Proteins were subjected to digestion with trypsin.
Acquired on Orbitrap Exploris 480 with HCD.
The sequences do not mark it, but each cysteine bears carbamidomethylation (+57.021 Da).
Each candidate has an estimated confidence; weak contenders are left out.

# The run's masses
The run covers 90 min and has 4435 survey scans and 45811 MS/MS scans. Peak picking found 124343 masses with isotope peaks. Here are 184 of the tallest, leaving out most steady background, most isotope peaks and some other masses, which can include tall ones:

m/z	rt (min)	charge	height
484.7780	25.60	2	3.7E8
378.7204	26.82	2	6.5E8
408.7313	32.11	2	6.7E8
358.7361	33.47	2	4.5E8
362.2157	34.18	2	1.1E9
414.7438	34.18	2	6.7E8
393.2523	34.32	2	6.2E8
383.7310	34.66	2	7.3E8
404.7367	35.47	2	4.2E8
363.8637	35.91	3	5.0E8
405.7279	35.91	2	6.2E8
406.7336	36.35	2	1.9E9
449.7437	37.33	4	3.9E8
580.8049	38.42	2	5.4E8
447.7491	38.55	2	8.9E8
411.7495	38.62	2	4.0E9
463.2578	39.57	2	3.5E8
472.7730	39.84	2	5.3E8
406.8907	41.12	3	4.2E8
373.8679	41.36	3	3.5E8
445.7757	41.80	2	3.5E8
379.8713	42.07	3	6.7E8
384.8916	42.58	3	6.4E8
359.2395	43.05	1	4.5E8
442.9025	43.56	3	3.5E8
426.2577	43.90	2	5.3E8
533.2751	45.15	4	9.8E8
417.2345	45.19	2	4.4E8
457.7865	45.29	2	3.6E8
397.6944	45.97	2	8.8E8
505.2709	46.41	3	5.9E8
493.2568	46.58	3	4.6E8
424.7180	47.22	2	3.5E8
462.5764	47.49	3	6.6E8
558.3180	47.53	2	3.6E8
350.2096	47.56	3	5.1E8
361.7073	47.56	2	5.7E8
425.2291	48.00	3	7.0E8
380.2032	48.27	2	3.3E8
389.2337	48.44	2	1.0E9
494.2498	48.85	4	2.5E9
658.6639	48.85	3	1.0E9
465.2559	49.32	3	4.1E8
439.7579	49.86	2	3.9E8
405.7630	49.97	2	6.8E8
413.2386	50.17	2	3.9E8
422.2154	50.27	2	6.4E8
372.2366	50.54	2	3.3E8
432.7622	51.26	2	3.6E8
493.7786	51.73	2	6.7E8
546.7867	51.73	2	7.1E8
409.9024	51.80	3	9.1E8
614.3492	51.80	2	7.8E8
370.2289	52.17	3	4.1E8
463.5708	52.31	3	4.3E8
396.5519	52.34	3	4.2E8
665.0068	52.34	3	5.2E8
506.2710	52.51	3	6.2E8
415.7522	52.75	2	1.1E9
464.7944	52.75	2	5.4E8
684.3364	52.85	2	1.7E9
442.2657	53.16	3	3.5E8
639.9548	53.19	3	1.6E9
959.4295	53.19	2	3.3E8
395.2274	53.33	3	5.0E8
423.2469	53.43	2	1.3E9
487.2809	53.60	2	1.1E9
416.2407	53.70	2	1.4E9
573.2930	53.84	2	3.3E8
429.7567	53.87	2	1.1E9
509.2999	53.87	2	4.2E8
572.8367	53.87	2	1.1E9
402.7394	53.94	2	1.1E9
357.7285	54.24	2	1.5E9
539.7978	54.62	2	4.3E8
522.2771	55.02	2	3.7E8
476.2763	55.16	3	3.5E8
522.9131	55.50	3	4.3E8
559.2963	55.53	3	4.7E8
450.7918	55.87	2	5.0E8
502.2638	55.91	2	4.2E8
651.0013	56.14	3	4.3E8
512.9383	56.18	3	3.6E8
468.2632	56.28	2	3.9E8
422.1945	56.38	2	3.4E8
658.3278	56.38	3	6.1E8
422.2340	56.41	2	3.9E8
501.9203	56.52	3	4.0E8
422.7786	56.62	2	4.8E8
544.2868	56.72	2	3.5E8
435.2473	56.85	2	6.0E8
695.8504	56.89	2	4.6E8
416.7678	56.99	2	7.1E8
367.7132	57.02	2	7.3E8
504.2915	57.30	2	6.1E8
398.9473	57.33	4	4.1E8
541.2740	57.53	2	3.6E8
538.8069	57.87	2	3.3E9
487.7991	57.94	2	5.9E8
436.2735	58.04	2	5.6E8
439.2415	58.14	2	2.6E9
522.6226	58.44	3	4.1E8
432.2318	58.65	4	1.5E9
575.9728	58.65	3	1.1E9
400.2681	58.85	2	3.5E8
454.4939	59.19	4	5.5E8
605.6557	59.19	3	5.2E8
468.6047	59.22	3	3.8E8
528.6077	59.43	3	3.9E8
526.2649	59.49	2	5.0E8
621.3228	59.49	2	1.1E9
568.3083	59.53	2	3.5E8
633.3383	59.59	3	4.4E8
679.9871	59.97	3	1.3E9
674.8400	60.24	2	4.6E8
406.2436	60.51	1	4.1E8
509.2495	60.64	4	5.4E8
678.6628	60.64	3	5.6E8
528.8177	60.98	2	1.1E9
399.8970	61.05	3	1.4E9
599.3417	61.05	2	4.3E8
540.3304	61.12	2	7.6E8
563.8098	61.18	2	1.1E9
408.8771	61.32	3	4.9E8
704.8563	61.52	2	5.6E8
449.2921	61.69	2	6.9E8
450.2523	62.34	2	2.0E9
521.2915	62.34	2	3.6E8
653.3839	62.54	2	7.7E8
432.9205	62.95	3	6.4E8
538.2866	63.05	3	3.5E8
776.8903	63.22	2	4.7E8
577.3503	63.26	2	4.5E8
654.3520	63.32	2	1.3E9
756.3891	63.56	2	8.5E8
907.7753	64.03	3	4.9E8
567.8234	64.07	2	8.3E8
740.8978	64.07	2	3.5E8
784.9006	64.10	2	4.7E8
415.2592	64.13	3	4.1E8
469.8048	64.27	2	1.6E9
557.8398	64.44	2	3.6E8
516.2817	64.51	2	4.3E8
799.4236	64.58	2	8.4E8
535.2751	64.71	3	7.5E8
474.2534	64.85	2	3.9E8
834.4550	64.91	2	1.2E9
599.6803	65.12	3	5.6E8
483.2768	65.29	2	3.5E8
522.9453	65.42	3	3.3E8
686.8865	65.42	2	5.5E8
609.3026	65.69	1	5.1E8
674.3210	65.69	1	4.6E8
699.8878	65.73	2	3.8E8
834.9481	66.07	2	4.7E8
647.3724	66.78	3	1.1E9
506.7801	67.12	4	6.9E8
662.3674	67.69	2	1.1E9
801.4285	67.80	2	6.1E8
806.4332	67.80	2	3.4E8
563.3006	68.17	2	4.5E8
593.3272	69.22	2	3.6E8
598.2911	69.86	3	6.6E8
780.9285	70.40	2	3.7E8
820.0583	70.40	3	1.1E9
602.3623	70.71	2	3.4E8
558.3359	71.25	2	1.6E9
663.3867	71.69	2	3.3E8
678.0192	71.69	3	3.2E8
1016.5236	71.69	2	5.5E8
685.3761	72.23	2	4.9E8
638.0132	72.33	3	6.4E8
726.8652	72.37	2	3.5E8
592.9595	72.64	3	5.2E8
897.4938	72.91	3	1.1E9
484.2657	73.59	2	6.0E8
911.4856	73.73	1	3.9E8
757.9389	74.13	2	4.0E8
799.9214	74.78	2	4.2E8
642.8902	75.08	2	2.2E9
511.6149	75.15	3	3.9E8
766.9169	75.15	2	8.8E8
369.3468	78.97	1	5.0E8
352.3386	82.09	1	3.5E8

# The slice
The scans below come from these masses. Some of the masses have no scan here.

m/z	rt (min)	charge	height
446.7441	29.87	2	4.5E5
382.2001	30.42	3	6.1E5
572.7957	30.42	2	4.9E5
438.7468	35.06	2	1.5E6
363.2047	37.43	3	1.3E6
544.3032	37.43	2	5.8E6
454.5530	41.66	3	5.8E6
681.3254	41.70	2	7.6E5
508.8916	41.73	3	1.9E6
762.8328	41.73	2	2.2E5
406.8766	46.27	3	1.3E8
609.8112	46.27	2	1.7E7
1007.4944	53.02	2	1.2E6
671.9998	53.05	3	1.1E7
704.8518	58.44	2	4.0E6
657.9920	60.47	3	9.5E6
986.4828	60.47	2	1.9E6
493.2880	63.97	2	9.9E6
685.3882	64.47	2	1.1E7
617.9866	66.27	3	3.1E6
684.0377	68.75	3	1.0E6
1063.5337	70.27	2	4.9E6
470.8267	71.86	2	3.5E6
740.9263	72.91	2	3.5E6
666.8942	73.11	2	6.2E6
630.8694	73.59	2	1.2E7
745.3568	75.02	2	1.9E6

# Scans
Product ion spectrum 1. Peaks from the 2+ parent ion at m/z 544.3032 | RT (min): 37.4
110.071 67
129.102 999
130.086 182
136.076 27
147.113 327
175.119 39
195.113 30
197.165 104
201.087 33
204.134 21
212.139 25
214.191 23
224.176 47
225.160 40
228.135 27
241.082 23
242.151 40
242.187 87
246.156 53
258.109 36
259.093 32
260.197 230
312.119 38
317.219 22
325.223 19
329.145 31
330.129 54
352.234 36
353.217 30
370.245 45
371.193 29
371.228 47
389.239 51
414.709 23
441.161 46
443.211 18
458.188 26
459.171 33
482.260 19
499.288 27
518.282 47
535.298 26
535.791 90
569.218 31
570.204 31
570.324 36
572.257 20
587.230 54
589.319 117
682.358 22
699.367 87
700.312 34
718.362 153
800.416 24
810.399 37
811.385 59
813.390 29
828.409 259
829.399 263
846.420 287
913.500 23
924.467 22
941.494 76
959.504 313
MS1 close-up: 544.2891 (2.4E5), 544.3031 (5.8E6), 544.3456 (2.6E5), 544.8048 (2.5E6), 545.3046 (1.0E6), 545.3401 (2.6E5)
Peak identities: {"147.113": "y(1) +K", "260.197": "y(2) +L", "389.239": "y(3) +E", "518.282": "y(4) +E", "589.319": "y(5) +A", "718.362": "y(6) +E", "846.420": "y(7) +Q", "959.504": "y(8) +L", "242.187": "b(2) +KL", "370.245": "b(3) +Q", "499.288": "b(4) +E", "570.324": "b(5) +A", "699.367": "b(6) +E", "828.409": "b(7) +E", "414.709": "b(7)(2+)", "941.494": "b(8) +L", "129.102": "y(1)-18", "130.086": "y(1)-17", "371.228": "y(3)-18", "829.399": "y(7)-17", "224.176": "b(2)-18", "225.160": "b(2)-17", "352.234": "b(3)-18", "353.217": "b(3)-17", "482.260": "b(4)-17", "810.399": "b(7)-18", "811.385": "b(7)-17", "924.467": "b(8)-17", "214.191": "a(2)", "800.416": "a(7)", "913.500": "a(8)", "535.298": "p-18(2+)", "535.791": "p-17(2+)", "201.087": "int(EA)", "241.082": "int(EE-18)", "242.151": "int(LQ)", "258.109": "int(QE)", "259.093": "int(EE)", "312.119": "int(EAE-18)", "329.145": "int(QEA)", "330.129": "int(EAE)", "371.193": "int(LQE)", "443.211": "int(AEEL)", "458.188": "int(QEAE)", "459.171": "int(EAEE)"}
Ranked matches:
1. KLQEAEELK, probability 0.98

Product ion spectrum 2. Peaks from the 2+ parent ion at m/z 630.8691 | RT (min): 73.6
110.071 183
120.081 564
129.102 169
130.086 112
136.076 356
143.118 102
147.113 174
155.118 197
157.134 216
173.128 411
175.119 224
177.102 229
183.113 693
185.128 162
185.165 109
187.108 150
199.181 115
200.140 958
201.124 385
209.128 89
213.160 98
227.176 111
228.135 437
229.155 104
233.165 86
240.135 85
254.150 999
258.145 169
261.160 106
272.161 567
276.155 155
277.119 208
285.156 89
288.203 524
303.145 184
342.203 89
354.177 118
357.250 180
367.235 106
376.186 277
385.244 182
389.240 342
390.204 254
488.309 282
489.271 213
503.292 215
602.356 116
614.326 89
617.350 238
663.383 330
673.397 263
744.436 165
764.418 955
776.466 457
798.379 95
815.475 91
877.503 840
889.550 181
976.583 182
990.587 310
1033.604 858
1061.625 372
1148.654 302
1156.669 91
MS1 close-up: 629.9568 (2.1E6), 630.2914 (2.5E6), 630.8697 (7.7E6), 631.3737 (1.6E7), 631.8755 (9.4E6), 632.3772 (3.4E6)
Peak identities: {"175.119": "y(1) +R", "288.203": "y(2) +L", "663.383": "y(5) +FID", "776.466": "y(6) +I", "889.550": "y(7) +I", "976.583": "y(8) +S", "1033.604": "y(9) +G", "228.135": "b(2) +NL", "285.156": "b(3) +G", "354.177": "b(4)-18", "200.140": "a(2)", "240.135": "int(LGS-18)", "258.145": "int(LGS)", "342.203": "int(IDL)", "376.186": "int(FID)", "489.271": "int(IFID)", "120.081": "F immonium"}
Ranked matches:
1. NLGSIIFIDLR, probability 0.99
Probable second peptide in the scan: VLGISCVTNMAAGILSQR, charge 3, m/z 630.67; its peaks: b(2) 213.160, y(4) 503.292, y(6) 673.397, y(7) 744.436, y(8) 815.475

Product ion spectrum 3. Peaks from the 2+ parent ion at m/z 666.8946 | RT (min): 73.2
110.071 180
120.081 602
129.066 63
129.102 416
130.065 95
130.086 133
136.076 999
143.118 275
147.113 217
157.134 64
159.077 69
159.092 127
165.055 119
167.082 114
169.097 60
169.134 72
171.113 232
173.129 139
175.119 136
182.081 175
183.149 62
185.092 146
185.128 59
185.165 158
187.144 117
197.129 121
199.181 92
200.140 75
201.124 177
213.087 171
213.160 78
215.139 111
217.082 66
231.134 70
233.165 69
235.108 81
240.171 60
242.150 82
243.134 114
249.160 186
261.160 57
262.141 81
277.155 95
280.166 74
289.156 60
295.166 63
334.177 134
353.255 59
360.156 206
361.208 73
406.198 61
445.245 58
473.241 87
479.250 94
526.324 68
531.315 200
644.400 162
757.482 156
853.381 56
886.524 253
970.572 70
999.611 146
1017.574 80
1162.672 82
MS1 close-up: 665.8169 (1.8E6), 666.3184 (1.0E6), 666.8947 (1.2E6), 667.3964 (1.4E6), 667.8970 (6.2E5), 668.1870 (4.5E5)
Peak identities: {"147.113": "y(1) +K", "262.141": "y(2) +D", "361.208": "y(3) +V", "531.315": "y(5) +GL", "644.400": "y(6) +I", "757.482": "y(7) +I", "886.524": "y(8) +E", "999.611": "y(9) +L", "1162.672": "y(10) +Y", "171.113": "b(2) +VA", "334.177": "b(3) +Y", "129.102": "y(1)-18", "130.086": "y(1)-17", "143.118": "a(2)", "406.198": "int(YLE)", "136.076": "Y immonium"}
Ranked matches:
1. VAYLEIIGLVDK, probability 0.99

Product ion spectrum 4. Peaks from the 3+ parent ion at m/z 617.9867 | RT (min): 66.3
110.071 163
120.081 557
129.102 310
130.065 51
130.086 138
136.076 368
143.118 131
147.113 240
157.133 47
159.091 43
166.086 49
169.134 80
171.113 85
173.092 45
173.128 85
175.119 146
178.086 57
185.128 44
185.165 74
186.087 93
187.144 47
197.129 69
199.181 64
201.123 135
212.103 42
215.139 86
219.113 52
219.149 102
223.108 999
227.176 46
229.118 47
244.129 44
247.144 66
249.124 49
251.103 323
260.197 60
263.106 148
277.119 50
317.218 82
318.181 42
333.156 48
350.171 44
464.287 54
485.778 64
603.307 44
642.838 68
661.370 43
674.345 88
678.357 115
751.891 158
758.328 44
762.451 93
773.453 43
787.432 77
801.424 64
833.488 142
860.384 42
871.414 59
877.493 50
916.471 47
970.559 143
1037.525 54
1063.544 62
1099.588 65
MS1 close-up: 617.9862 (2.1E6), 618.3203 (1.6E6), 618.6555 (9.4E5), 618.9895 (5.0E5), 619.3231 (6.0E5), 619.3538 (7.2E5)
Peak identities: {"147.113": "y(1) +K", "260.197": "y(2) +L", "317.218": "y(3) +G", "464.287": "y(4) +F", "762.451": "y(7) +ANL", "833.488": "y(8) +A", "485.778": "y(9)(2+) +H", "1099.588": "y(10) +E", "642.838": "y(12)(2+) +NA", "678.357": "y(13)(2+) +A", "751.891": "y(14)(2+) +F", "801.424": "y(15)(2+) +V", "251.103": "b(2) +SY", "350.171": "b(3) +V", "129.102": "y(1)-18", "130.086": "y(1)-17", "223.108": "a(2)", "143.118": "int(GL-28)", "171.113": "int(GL)", "186.087": "int(AN)", "219.113": "int(FA)", "219.149": "int(VF-28)", "247.144": "int(VF)", "318.181": "int(VFA)", "333.156": "int(FAN)", "110.071": "H immonium", "120.081": "F immonium", "136.076": "Y immonium"}
Ranked matches:
1. SYVFANAEHAANLFGLK, probability 0.99

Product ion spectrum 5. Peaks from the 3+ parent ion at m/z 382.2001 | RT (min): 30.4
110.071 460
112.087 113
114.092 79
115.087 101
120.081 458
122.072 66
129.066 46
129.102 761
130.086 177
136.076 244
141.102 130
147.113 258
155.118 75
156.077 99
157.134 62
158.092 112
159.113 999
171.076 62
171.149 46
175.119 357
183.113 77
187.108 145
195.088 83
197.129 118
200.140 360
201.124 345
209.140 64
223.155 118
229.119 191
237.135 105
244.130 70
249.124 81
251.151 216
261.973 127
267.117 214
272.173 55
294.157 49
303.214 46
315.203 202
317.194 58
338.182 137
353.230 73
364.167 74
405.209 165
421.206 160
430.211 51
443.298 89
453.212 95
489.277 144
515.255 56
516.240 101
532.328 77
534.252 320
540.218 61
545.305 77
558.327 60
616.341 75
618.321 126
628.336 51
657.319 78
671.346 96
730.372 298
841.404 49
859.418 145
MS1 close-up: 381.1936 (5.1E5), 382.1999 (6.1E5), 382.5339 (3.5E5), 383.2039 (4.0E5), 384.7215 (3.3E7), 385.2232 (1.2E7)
Peak identities: {"147.113": "y(1) +K", "315.203": "y(3) +PA", "443.298": "y(4) +K", "558.327": "y(5) +D", "730.372": "y(7) +GD", "859.418": "y(8) +E", "430.211": "y(8)(2+)", "187.108": "b(2) +SV", "129.102": "y(1)-18", "130.086": "y(1)-17", "200.140": "y(2)-18", "201.124": "y(2)-17", "841.404": "y(8)-18", "421.206": "y(8)-18(2+)", "159.113": "a(2)"}
Ranked matches:
1. SVVEGDDKPAK, probability 0.99

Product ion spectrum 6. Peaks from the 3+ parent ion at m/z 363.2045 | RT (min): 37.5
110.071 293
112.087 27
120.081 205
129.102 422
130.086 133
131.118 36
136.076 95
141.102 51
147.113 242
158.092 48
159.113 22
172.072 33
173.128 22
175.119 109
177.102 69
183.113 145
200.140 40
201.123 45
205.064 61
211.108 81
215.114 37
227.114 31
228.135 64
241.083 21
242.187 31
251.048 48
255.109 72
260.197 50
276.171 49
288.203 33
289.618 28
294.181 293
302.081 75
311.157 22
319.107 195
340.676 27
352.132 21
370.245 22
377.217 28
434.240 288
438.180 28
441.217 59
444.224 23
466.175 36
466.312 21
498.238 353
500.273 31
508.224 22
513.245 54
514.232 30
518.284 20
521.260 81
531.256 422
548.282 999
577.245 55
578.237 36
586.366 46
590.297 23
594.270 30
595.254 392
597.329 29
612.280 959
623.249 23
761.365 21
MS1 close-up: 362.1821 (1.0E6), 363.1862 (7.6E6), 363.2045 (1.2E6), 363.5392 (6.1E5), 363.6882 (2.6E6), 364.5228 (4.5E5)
The same neutral mass as scan 1, in a different charge state and at about the same time. The peaks in common include scan 1's b(2), b(3), y(1), y(2) and y(4).
Peak identities: {"147.113": "y(1) +K", "260.197": "y(2) +L", "518.284": "y(4) +EE", "242.187": "b(2) +KL", "370.245": "b(3) +Q", "129.102": "y(1)-18", "130.086": "y(1)-17", "500.273": "y(4)-18"}
Ranked matches:
1. KLQEAEELK, probability 0.90

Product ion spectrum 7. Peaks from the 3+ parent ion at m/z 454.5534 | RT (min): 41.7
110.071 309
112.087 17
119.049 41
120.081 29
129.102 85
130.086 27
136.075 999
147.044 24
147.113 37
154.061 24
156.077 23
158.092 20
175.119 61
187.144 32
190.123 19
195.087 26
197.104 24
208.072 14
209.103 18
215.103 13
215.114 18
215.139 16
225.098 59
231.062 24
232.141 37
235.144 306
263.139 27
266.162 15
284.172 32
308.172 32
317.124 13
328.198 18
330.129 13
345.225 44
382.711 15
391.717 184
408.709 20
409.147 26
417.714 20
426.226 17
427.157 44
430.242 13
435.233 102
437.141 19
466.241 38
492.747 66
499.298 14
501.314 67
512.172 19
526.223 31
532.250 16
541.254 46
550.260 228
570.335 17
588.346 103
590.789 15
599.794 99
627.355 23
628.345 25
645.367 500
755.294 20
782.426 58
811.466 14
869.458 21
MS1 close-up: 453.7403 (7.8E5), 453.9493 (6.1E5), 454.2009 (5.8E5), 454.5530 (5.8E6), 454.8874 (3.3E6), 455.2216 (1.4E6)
Peak identities: {"175.119": "y(1) +R", "232.141": "y(2) +G", "345.225": "y(3) +L", "501.314": "y(5) +GV", "588.346": "y(6) +S", "645.367": "y(7) +G", "782.426": "y(8) +H", "391.717": "y(8)(2+)", "869.458": "y(9) +S", "435.233": "y(9)(2+)", "492.747": "y(10)(2+) +D", "550.260": "y(11)(2+) +D", "599.794": "y(12)(2+) +V", "263.139": "b(2) +YV", "158.092": "y(1)-17", "215.114": "y(2)-17", "328.198": "y(3)-17", "570.335": "y(6)-18", "627.355": "y(7)-18", "628.345": "y(7)-17", "382.711": "y(8)-18(2+)", "426.226": "y(9)-18(2+)", "541.254": "y(11)-18(2+)", "590.789": "y(12)-18(2+)", "235.144": "a(2)", "195.087": "int(HG)", "197.104": "int(SH-28)", "215.103": "int(VD)", "225.098": "int(SH)", "231.062": "int(DD)", "330.129": "int(VDD)", "110.071": "H immonium", "112.087": "R-17 immonium", "136.075": "Y immonium"}
Ranked matches:
1. YVDDSHGSGVLGR, probability 0.99

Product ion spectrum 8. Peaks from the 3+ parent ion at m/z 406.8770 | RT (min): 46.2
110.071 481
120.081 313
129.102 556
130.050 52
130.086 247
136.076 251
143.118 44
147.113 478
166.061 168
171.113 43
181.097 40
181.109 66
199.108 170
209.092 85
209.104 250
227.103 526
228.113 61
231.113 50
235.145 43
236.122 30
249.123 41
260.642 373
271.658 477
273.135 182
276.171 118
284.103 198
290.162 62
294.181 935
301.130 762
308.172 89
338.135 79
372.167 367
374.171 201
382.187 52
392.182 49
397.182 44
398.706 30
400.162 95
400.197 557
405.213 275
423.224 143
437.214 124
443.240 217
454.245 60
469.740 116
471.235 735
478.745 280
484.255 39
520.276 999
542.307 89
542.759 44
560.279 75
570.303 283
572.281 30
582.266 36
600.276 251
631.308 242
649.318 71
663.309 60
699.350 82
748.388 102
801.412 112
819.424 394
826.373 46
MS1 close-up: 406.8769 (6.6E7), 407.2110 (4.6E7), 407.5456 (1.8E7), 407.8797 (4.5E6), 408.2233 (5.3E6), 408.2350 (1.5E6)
Peak identities: {"147.113": "y(1) +K", "294.181": "y(2) +F", "423.224": "y(3) +E", "520.276": "y(4) +P", "260.642": "y(4)(2+)", "649.318": "y(5) +E", "748.388": "y(6) +V", "819.424": "y(7) +A", "478.745": "y(8)(2+) +H", "560.279": "y(9)(2+) +Y", "400.197": "b(3) +VYH", "471.235": "b(4) +A", "236.122": "b(4)(2+)", "570.303": "b(5) +V", "699.350": "b(6) +E", "398.706": "b(7)(2+) +P", "129.102": "y(1)-18", "130.086": "y(1)-17", "276.171": "y(2)-18", "405.213": "y(3)-18", "631.308": "y(5)-18", "801.412": "y(7)-18", "469.740": "y(8)-18(2+)", "382.187": "b(3)-18", "235.145": "a(2)", "443.240": "a(4)", "542.307": "a(5)", "143.118": "int(AV-28)", "171.113": "int(AV)", "181.109": "int(HA-28)", "199.108": "int(EP-28)", "209.092": "int(EP-18)", "209.104": "int(HA)", "227.103": "int(EP)", "273.135": "int(YH-28)", "301.130": "int(YH)", "308.172": "int(HAV)", "372.167": "int(YHA)", "374.171": "int(PEF)", "437.214": "int(HAVE)", "110.071": "H immonium", "120.081": "F immonium", "136.076": "Y immonium"}
Ranked matches:
1. VYHAVEPEFK, probability 0.99

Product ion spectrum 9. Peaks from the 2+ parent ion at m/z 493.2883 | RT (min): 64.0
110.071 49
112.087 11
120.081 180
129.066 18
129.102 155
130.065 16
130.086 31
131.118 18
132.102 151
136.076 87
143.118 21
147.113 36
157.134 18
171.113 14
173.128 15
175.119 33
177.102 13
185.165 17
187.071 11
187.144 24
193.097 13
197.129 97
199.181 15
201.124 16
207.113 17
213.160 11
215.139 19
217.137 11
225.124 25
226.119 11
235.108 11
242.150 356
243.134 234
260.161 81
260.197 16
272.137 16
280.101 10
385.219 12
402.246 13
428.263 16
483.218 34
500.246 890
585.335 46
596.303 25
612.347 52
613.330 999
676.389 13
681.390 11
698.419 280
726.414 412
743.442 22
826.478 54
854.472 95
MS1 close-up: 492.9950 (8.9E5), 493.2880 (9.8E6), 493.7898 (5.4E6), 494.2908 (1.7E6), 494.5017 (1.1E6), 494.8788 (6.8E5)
Peak identities: {"132.102": "y(1) +L", "260.161": "y(2) +Q", "272.137": "b(2) +RD", "385.219": "b(3) +I", "500.246": "b(4) +D", "613.330": "b(5) +I", "726.414": "b(6) +I", "854.472": "b(7) +Q", "242.150": "y(2)-18", "243.134": "y(2)-17", "483.218": "b(4)-17", "596.303": "b(5)-17", "585.335": "a(5)", "698.419": "a(6)", "826.478": "a(7)", "112.087": "R-17 immonium"}
Ranked matches:
1. RDIDIIQL, probability 0.99

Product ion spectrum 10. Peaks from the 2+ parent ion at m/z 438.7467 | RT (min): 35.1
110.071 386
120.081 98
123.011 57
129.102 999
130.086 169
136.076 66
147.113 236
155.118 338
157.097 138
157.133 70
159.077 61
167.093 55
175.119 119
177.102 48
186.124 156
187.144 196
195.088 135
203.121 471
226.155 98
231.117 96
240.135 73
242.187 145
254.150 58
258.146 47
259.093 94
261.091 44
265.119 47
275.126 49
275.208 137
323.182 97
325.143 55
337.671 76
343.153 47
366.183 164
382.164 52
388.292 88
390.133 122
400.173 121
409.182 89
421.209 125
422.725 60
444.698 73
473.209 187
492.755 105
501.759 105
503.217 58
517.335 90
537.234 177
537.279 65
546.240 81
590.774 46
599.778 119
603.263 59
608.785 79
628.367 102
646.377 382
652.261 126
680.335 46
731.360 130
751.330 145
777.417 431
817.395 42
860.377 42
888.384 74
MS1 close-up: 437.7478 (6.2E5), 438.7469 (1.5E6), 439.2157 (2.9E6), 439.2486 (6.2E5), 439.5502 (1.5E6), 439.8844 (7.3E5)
Peak identities: {"147.113": "y(1) +K", "275.208": "y(2) +K", "388.292": "y(3) +L", "517.335": "y(4) +E", "646.377": "y(5) +E", "777.417": "y(6) +M", "231.117": "b(2) +VM", "129.102": "y(1)-18", "130.086": "y(1)-17", "628.367": "y(5)-18", "203.121": "a(2)", "390.133": "int(MEE)", "503.217": "int(MEEL)"}
Ranked matches:
1. VMEELKK, probability 0.99

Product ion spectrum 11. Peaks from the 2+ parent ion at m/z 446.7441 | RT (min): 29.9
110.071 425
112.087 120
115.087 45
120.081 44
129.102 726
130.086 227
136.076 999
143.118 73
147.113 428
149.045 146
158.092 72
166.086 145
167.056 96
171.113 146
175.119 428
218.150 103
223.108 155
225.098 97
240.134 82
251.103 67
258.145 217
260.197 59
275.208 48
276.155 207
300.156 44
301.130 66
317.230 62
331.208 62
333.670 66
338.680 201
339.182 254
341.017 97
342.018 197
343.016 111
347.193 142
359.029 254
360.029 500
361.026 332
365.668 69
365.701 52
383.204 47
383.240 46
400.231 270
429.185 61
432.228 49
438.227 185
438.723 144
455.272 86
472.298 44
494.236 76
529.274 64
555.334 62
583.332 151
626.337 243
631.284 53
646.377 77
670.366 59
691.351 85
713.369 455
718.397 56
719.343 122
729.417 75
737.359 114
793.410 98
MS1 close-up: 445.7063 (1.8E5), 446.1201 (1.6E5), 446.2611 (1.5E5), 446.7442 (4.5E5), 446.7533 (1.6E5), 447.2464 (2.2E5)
Compared with scan 10, this peptide measures about 15.99 Da heavier. The peaks in common include scan 10's y(1), y(2) and y(5). Moved by the same mass: scan 10's y(6) to 793.410.
Peak identities: {"147.113": "y(1) +K", "275.208": "y(2) +K", "646.377": "y(5) +EEL", "793.410": "y(6) +M(+15.99)", "129.102": "y(1)-18", "130.086": "y(1)-17", "729.417": "y(6)-64", "438.227": "p-17(2+)"}
Ranked matches:
1. VM(+15.99)EELKK, probability 0.90

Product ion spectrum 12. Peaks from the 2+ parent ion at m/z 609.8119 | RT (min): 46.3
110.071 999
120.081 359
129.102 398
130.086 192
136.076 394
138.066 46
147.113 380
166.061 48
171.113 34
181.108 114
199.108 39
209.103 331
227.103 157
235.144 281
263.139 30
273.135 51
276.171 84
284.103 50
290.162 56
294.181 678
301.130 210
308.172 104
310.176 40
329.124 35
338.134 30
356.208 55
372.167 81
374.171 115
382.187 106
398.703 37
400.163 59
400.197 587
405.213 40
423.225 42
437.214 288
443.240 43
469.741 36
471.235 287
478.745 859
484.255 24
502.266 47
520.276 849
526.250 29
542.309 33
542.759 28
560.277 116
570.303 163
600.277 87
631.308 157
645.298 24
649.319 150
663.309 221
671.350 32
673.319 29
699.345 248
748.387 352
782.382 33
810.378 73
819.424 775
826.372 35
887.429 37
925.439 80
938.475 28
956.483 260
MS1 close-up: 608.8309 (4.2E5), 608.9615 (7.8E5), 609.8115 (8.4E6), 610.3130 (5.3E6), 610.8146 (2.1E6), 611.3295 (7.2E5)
Same neutral mass as scan 8, in a different charge state and at about the same time. Recurring here: scan 8's y(2), y(3), y(4), y(5), y(6), y(7), y(8)(2+) and y(9)(2+).
Peak identities: {"147.113": "y(1) +K", "294.181": "y(2) +F", "423.225": "y(3) +E", "520.276": "y(4) +P", "649.319": "y(5) +E", "748.387": "y(6) +V", "819.424": "y(7) +A", "956.483": "y(8) +H", "478.745": "y(8)(2+)", "560.277": "y(9)(2+) +Y", "263.139": "b(2) +VY", "400.197": "b(3) +H", "471.235": "b(4) +A", "570.303": "b(5) +V", "699.345": "b(6) +E", "398.703": "b(7)(2+) +P", "925.439": "b(8) +E", "129.102": "y(1)-18", "130.086": "y(1)-17", "276.171": "y(2)-18", "405.213": "y(3)-18", "502.266": "y(4)-18", "631.308": "y(5)-18", "938.475": "y(8)-18", "469.741": "y(8)-18(2+)", "382.187": "b(3)-18", "235.144": "a(2)", "443.240": "a(4)", "542.309": "a(5)", "671.350": "a(6)", "171.113": "int(AV)", "181.108": "int(HA-28)", "199.108": "int(EP-28)", "209.103": "int(HA)", "227.103": "int(EP)", "273.135": "int(YH-28)", "301.130": "int(YH)", "308.172": "int(HAV)", "372.167": "int(YHA)", "374.171": "int(PEF)", "437.214": "int(HAVE)", "110.071": "H immonium", "120.081": "F immonium", "136.076": "Y immonium"}
Ranked matches:
1. VYHAVEPEFK, probability 0.99

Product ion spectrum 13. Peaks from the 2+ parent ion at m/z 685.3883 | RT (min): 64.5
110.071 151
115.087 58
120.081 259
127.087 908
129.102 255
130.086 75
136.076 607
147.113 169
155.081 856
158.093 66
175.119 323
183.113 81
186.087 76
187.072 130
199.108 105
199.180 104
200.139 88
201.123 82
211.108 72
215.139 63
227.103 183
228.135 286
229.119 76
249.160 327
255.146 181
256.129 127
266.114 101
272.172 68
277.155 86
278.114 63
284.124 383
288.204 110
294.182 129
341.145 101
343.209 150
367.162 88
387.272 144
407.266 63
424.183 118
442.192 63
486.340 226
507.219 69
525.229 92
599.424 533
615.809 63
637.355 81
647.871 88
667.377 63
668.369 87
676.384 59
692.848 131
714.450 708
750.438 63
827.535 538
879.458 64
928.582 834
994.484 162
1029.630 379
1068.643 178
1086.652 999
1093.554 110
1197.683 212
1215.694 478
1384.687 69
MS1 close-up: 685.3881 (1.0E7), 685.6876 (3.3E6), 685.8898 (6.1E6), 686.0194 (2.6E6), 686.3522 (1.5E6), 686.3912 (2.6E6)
Peak identities: {"175.119": "y(1) +R", "288.204": "y(2) +L", "387.272": "y(3) +V", "486.340": "y(4) +V", "599.424": "y(5) +I", "714.450": "y(6) +D", "827.535": "y(7) +I", "928.582": "y(8) +T", "1029.630": "y(9) +T", "1086.652": "y(10) +G", "1215.694": "y(11) +E", "155.081": "b(2) +GP", "284.124": "b(3) +E", "341.145": "b(4) +G", "442.192": "b(5) +T", "158.093": "y(1)-17", "1068.643": "y(10)-18", "1197.683": "y(11)-18", "647.871": "y(12)-18(2+)", "266.114": "b(3)-18", "424.183": "b(5)-18", "525.229": "b(6)-18", "127.087": "a(2)", "256.129": "a(3)", "676.384": "p-18(2+)", "187.072": "int(EG)", "199.108": "int(PE-28)", "201.123": "int(ID-28)", "215.139": "int(TI)", "227.103": "int(PE)", "229.119": "int(ID)"}
Ranked matches:
1. GPEGTTIDIVVLR, probability 0.99
Probable second peptide in the scan: INIIDTPGHVDFTVEVER, charge 3, m/z 685.36; its peaks: b(2) 228.135, y(7) 879.458, y(8) 994.484, y(9) 1093.554, y(12) 1384.687

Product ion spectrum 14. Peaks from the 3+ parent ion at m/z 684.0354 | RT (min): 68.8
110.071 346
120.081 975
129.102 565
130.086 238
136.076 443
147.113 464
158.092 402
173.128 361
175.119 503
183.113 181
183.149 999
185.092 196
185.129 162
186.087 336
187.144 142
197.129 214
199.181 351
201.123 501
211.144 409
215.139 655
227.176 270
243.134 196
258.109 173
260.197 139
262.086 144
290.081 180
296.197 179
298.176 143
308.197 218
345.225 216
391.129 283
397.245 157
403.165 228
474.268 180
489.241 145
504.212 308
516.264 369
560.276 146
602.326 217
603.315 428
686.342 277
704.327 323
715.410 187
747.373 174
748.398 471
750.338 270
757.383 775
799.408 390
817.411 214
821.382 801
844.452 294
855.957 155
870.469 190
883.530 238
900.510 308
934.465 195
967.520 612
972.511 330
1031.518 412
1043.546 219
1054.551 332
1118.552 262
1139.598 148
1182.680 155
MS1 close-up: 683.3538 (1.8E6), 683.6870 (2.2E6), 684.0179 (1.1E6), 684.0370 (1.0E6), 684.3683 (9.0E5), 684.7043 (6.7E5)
Peak identities: {"147.113": "y(1) +K", "900.510": "y(8)", "799.408": "y(14)(2+)", "855.957": "y(15)(2+) +L", "243.134": "b(2) +EL", "129.102": "y(1)-18", "130.086": "y(1)-17", "215.139": "a(2)", "110.071": "H immonium", "120.081": "F immonium"}
Ranked matches:
1. ELPLEGVQFHPEAILTEK, probability 0.90
Probable second peptide in the scan: VTITCEIISPIAM(+15.99)EEGLR, charge 3, m/z 683.35; its peaks: y(1) 175.119, b(2) 201.123, y(3) 345.225, y(4) 474.268, b(6) 704.327, b(7) 817.411, y(7) 821.382, y(8) 934.465, y(9) 1031.518, y(10) 1118.552

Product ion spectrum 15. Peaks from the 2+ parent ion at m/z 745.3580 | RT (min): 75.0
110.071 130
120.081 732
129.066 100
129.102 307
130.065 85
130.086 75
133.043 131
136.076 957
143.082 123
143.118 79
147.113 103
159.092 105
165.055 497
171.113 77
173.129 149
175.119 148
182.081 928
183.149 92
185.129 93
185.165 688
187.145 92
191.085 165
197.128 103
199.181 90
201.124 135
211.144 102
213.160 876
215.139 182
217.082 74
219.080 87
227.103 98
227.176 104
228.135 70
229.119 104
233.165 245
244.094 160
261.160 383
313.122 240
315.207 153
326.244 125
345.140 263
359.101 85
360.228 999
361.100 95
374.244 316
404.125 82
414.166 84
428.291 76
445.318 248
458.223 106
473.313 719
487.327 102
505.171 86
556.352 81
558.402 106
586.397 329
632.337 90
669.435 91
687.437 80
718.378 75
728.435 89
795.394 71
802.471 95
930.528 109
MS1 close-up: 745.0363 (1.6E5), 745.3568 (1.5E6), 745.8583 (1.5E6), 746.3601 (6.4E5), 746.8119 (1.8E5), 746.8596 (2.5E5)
Peak identities: {"182.081": "y(1) +Y", "313.122": "y(2) +M", "213.160": "b(2) +VL", "360.228": "b(3) +F", "473.313": "b(4) +L", "586.397": "b(5) +I", "802.471": "b(7) +TD", "930.528": "b(8) +Q", "669.435": "b(6)-18", "185.165": "a(2)", "445.318": "a(4)", "558.402": "a(5)", "187.145": "int(IT-28)", "191.085": "int(SM-28)", "197.128": "int(IT-18)", "199.181": "int(LI-28)", "215.139": "int(IT)", "217.082": "int(TD)", "219.080": "int(SM)", "227.176": "int(LI)", "233.165": "int(LF-28)", "244.094": "int(DQ)", "261.160": "int(LF)", "345.140": "int(TDQ)", "374.244": "int(LFL)", "404.125": "int(DQC)", "458.223": "int(ITDQ)", "487.327": "int(LFLI)", "505.171": "int(TDQC)", "120.081": "F immonium", "133.043": "C(cam) immonium", "136.076": "Y immonium"}
Ranked matches:
1. VLFLITDQCSMY, probability 0.99

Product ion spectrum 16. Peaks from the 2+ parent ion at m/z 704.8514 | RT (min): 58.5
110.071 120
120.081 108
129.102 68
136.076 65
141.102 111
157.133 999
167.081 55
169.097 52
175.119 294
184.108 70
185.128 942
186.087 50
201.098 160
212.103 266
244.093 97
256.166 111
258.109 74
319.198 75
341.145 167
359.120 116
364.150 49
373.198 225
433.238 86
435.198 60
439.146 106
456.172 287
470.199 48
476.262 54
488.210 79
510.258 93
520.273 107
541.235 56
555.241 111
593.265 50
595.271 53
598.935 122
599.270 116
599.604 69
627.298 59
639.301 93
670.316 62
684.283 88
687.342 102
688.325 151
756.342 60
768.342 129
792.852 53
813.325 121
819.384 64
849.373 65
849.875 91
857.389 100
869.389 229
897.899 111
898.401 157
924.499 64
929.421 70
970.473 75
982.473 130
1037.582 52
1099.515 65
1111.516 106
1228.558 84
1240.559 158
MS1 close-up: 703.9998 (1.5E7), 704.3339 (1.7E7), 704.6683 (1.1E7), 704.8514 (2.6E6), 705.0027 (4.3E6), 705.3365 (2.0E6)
Peak identities: -
Ranked matches: not identified

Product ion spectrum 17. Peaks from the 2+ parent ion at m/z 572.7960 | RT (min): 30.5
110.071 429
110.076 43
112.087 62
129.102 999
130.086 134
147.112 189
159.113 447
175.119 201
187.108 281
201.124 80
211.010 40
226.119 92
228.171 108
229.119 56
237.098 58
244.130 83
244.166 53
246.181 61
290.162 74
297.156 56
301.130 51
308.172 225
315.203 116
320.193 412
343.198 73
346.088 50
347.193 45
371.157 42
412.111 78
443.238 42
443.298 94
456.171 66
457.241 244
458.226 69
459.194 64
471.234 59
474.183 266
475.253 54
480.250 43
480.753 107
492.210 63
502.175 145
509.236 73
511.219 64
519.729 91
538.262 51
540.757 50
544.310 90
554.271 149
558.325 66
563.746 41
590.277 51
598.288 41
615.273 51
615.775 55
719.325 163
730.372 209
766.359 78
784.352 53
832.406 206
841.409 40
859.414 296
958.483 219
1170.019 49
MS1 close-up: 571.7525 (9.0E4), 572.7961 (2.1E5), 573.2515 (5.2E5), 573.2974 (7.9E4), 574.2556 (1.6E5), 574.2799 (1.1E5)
The same neutral mass as scan 5, in a different charge state and at about the same time. The peaks in common include that scan's b(2), y(1), y(3), y(4), y(5), y(7) and y(8).
Peak identities: {"147.112": "y(1) +K", "315.203": "y(3) +PA", "443.298": "y(4) +K", "558.325": "y(5) +D", "730.372": "y(7) +GD", "859.414": "y(8) +E", "958.483": "y(9) +V", "187.108": "b(2) +SV", "129.102": "y(1)-18", "130.086": "y(1)-17", "201.124": "y(2)-17", "841.409": "y(8)-18", "471.234": "y(9)-17(2+)", "159.113": "a(2)"}
Ranked matches:
1. SVVEGDDKPAK, probability 0.99

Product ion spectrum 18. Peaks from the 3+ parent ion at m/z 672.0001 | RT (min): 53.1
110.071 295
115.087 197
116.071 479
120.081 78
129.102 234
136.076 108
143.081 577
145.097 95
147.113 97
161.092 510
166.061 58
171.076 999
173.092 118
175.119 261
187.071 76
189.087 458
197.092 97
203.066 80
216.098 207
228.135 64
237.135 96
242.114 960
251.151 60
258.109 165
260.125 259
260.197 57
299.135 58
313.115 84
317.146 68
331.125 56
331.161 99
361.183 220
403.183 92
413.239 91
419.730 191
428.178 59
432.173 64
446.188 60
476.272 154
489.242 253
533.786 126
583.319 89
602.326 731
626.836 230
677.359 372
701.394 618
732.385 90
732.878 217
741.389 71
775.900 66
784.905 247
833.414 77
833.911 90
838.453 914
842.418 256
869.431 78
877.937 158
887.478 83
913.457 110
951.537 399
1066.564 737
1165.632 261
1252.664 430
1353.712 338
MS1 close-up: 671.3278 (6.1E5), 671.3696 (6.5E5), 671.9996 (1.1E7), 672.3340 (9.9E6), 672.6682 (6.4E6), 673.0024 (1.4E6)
Peak identities: {"175.119": "y(1) +R", "361.183": "y(3) +GE", "489.242": "y(4) +Q", "602.326": "y(5) +L", "701.394": "y(6) +V", "838.453": "y(7) +H", "419.730": "y(7)(2+)", "951.537": "y(8) +I", "476.272": "y(8)(2+)", "1066.564": "y(9) +D", "533.786": "y(9)(2+)", "1165.632": "y(10) +V", "583.319": "y(10)(2+)", "1252.664": "y(11) +S", "626.836": "y(11)(2+)", "1353.712": "y(12) +T", "677.359": "y(12)(2+)", "741.389": "y(13)(2+) +Q", "784.905": "y(14)(2+) +S", "842.418": "y(15)(2+) +D", "877.937": "y(16)(2+) +A", "913.457": "y(17)(2+) +A", "189.087": "b(2) +ST", "260.125": "b(3) +A", "331.161": "b(4) +A", "446.188": "b(5) +D", "732.385": "y(13)-18(2+)", "732.878": "y(13)-17(2+)", "775.900": "y(14)-18(2+)", "833.414": "y(15)-18(2+)", "833.911": "y(15)-17(2+)", "869.431": "y(16)-17(2+)", "171.076": "b(2)-18", "242.114": "b(3)-18", "428.178": "b(5)-18", "161.092": "a(2)", "115.087": "int(AA-28)", "143.081": "int(AA)", "145.097": "int(TA-28)", "173.092": "int(TA)", "187.071": "int(AD)", "203.066": "int(DS)", "216.098": "int(SQ)", "237.135": "int(HV)", "251.151": "int(IH)", "258.109": "int(AAD)", "299.135": "int(SQT-18)", "313.115": "int(DSQ-18)", "317.146": "int(SQT)", "331.125": "int(DSQ)", "403.183": "int(TSVD)", "432.173": "int(DSQT)", "110.071": "H immonium"}
Ranked matches:
1. STAADSQTSVDIHVLQGER, probability 0.99

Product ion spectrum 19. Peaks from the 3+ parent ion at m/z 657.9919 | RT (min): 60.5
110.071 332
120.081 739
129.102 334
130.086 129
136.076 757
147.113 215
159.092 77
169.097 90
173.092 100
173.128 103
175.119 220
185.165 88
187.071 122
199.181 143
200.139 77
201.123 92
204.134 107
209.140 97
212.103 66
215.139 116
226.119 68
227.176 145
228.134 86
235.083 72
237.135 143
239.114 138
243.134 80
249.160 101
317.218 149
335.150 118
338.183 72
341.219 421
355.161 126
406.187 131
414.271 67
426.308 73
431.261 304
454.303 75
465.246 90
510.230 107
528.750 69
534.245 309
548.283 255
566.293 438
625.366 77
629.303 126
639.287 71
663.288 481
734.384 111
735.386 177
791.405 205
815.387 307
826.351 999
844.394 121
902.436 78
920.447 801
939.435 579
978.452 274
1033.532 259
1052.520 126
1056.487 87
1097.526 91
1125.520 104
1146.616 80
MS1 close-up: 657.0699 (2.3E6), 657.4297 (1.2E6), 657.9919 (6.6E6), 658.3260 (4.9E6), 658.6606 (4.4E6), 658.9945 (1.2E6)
Peak identities: {"175.119": "y(1) +R", "335.150": "y(2) +C", "406.187": "y(3) +A", "534.245": "y(4) +Q", "663.288": "y(5) +E", "826.351": "y(6) +Y", "939.435": "y(7) +L", "1052.520": "y(8) +I", "237.135": "b(2) +HV", "465.246": "b(4) +DL", "566.293": "b(5) +T", "734.384": "b(7) +PA", "791.405": "b(8) +G", "920.447": "b(9) +E", "1033.532": "b(10) +I", "1146.616": "b(11) +L", "548.283": "b(5)-18", "902.436": "b(9)-18", "209.140": "a(2)", "169.097": "int(PA)", "187.071": "int(GE)", "199.181": "int(IL-28)", "215.139": "int(LT)", "226.119": "int(PAG)", "227.176": "int(IL)", "243.134": "int(EI)", "355.161": "int(PAGE)", "110.071": "H immonium", "136.076": "Y immonium"}
Ranked matches:
1. HVDLTPAGEILYEQACR, probability 0.99

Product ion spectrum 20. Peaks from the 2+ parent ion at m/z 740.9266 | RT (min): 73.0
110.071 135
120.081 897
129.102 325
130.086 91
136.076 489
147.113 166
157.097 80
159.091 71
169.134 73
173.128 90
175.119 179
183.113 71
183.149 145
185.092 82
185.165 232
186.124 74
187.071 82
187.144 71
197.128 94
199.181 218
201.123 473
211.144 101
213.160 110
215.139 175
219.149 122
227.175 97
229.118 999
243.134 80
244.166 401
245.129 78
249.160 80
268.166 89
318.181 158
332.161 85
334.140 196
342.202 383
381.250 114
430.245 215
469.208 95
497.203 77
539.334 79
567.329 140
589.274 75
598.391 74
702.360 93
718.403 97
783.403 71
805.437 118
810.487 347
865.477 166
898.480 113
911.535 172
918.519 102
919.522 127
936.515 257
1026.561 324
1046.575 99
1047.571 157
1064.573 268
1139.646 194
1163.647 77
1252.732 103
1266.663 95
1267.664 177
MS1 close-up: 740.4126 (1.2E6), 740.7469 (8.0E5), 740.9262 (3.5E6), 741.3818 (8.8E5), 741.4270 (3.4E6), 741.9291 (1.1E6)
Peak identities: {"147.113": "y(1) +K", "244.166": "y(2) +P", "430.245": "y(3) +W", "810.487": "y(7)", "911.535": "y(8) +T", "1026.561": "y(9) +D", "1139.646": "y(10) +L", "1252.732": "y(11) +L", "229.118": "b(2) +VE", "342.202": "b(3) +L", "129.102": "y(1)-18", "130.086": "y(1)-17", "201.123": "a(2)", "268.166": "int(PGL)", "381.250": "int(PGLL)", "567.329": "int(PGLLW)", "159.091": "W immonium"}
Ranked matches:
1. VELLDTPGLLWPK, probability 0.99
Probable second peptide in the scan: LGFVQATIEYALR, charge 2, m/z 740.91; its peaks: y(1) 175.119, b(3) 318.181, y(7) 865.477, y(8) 936.515, y(9) 1064.573, y(10) 1163.647

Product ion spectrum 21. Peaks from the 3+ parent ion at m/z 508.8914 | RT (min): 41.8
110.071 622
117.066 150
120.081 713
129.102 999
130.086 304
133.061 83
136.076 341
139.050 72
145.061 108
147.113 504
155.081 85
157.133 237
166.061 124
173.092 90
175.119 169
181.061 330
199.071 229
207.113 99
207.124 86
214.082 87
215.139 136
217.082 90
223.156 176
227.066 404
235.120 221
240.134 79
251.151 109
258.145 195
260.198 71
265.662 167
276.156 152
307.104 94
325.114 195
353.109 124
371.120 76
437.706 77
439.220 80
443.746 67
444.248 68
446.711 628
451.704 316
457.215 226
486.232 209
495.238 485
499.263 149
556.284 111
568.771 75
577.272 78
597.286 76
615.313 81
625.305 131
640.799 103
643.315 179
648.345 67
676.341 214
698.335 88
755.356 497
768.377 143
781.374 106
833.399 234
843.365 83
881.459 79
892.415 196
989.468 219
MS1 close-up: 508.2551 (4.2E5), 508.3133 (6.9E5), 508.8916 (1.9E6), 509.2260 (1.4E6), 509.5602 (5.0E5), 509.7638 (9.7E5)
Peak identities: {"147.113": "y(1) +K", "276.156": "y(2) +E", "439.220": "y(3) +Y", "597.286": "y(5) +SA", "698.335": "y(6) +T", "755.356": "y(7) +G", "892.415": "y(8) +H", "446.711": "y(8)(2+)", "989.468": "y(9) +P", "495.238": "y(9)(2+)", "568.771": "y(10)(2+) +F", "640.799": "y(12)(2+) +GS", "129.102": "y(1)-18", "130.086": "y(1)-17", "258.145": "y(2)-18", "437.706": "y(8)-18(2+)", "486.232": "y(9)-18(2+)", "227.066": "b(2)-18", "371.120": "b(4)-18", "217.082": "a(2)", "117.066": "int(GS-28)", "145.061": "int(GS)", "207.124": "int(PH-28)", "235.120": "int(PH)", "110.071": "H immonium", "120.081": "F immonium", "136.076": "Y immonium"}
Ranked matches:
1. EDGSFPHGTSAYEK, probability 0.99

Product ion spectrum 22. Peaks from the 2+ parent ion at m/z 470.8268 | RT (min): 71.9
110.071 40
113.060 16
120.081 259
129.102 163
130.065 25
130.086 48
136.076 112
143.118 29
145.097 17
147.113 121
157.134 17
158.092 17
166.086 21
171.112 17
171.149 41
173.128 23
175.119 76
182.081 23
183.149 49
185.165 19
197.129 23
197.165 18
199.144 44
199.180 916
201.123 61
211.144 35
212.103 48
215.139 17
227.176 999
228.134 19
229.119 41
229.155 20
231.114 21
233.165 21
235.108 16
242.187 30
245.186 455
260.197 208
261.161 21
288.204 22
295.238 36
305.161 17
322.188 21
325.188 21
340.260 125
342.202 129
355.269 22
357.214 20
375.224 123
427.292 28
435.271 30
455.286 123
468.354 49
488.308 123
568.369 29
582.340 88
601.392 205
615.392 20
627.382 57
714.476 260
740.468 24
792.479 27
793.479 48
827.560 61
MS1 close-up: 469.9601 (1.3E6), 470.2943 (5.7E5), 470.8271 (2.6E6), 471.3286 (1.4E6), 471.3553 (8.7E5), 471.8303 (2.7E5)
Peak identities: {"147.113": "y(1) +K", "260.197": "y(2) +L", "375.224": "y(3) +D", "488.308": "y(4) +I", "601.392": "y(5) +L", "714.476": "y(6) +I", "827.560": "y(7) +L", "227.176": "b(2) +LL", "340.260": "b(3) +I", "129.102": "y(1)-18", "130.086": "y(1)-17", "357.214": "y(3)-18", "199.180": "a(2)", "201.123": "int(ID-28)", "229.119": "int(ID)", "342.202": "int(LID)", "455.286": "int(ILID)"}
Ranked matches:
1. LLILIDLK, probability 0.99
Probable second peptide in the scan: KIIIM(+15.99)PLFLFR, charge 3, m/z 469.63; its peaks: y(1) 175.119, b(2) 242.187, y(2) 322.188, b(3) 355.269, y(3) 435.271, b(4) 468.354, y(4) 582.340, b(5) 615.392, y(6) 792.479

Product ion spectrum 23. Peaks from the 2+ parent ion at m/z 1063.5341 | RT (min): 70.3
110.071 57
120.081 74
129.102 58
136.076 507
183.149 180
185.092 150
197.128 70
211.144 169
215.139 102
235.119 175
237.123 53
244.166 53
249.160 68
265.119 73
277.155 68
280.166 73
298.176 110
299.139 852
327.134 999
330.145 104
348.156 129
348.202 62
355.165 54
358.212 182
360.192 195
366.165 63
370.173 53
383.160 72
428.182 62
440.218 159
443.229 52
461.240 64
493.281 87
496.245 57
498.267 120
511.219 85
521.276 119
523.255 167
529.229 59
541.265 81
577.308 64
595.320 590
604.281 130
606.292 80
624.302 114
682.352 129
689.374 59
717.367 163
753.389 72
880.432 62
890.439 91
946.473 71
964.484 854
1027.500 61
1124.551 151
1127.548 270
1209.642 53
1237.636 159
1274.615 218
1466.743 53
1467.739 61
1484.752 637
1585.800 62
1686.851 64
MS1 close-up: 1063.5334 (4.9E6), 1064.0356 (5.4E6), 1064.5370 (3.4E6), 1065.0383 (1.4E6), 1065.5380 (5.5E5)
Peak identities: {"498.267": "y(5)", "595.320": "y(6) +P", "682.352": "y(7) +S", "753.389": "y(8) +A", "964.484": "y(10) +PN", "1127.548": "y(11) +Y", "1274.615": "y(12) +F", "1484.752": "y(14) +PI", "1585.800": "y(15) +T", "1686.851": "y(16) +T", "327.134": "b(2) +YY", "440.218": "b(3) +I", "541.265": "b(4) +T", "577.308": "y(6)-18", "946.473": "y(10)-18", "1466.743": "y(14)-18", "523.255": "b(4)-18", "624.302": "b(5)-18", "299.139": "a(2)", "183.149": "int(PI-28)", "185.092": "int(SP)", "197.128": "int(IT-18)", "211.144": "int(PI)", "215.139": "int(IT)", "235.119": "int(PH)", "249.160": "int(YI-28)", "277.155": "int(YI)", "348.202": "int(PHI)", "358.212": "int(PIF)", "370.173": "int(PNAS)", "521.276": "int(PIFY)", "604.281": "int(PNASPH)", "110.071": "H immonium", "120.081": "F immonium", "136.076": "Y immonium", "1467.739": "y(14)-18 iso1"}
Ranked matches:
1. YYITTPIFYPNASPHIGTA, probability 0.99

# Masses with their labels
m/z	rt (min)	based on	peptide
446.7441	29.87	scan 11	VM(+15.99)EELKK
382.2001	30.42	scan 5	SVVEGDDKPAK
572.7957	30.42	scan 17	SVVEGDDKPAK
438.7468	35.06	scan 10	VMEELKK
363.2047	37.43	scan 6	KLQEAEELK
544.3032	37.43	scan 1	KLQEAEELK
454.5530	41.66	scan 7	YVDDSHGSGVLGR
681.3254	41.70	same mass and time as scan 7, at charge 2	YVDDSHGSGVLGR
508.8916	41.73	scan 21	EDGSFPHGTSAYEK
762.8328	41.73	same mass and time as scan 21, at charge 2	EDGSFPHGTSAYEK
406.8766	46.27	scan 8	VYHAVEPEFK
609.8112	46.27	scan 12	VYHAVEPEFK
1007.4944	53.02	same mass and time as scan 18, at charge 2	STAADSQTSVDIHVLQGER
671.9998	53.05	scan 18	STAADSQTSVDIHVLQGER
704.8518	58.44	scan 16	no label
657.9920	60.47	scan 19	HVDLTPAGEILYEQACR
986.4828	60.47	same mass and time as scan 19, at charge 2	HVDLTPAGEILYEQACR
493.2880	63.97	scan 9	RDIDIIQL
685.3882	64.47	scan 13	GPEGTTIDIVVLR
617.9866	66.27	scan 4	SYVFANAEHAANLFGLK
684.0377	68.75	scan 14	ELPLEGVQFHPEAILTEK
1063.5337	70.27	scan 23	YYITTPIFYPNASPHIGTA
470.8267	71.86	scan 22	LLILIDLK
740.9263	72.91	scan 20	VELLDTPGLLWPK
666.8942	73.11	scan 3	VAYLEIIGLVDK
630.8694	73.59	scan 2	NLGSIIFIDLR
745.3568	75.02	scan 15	VLFLITDQCSMY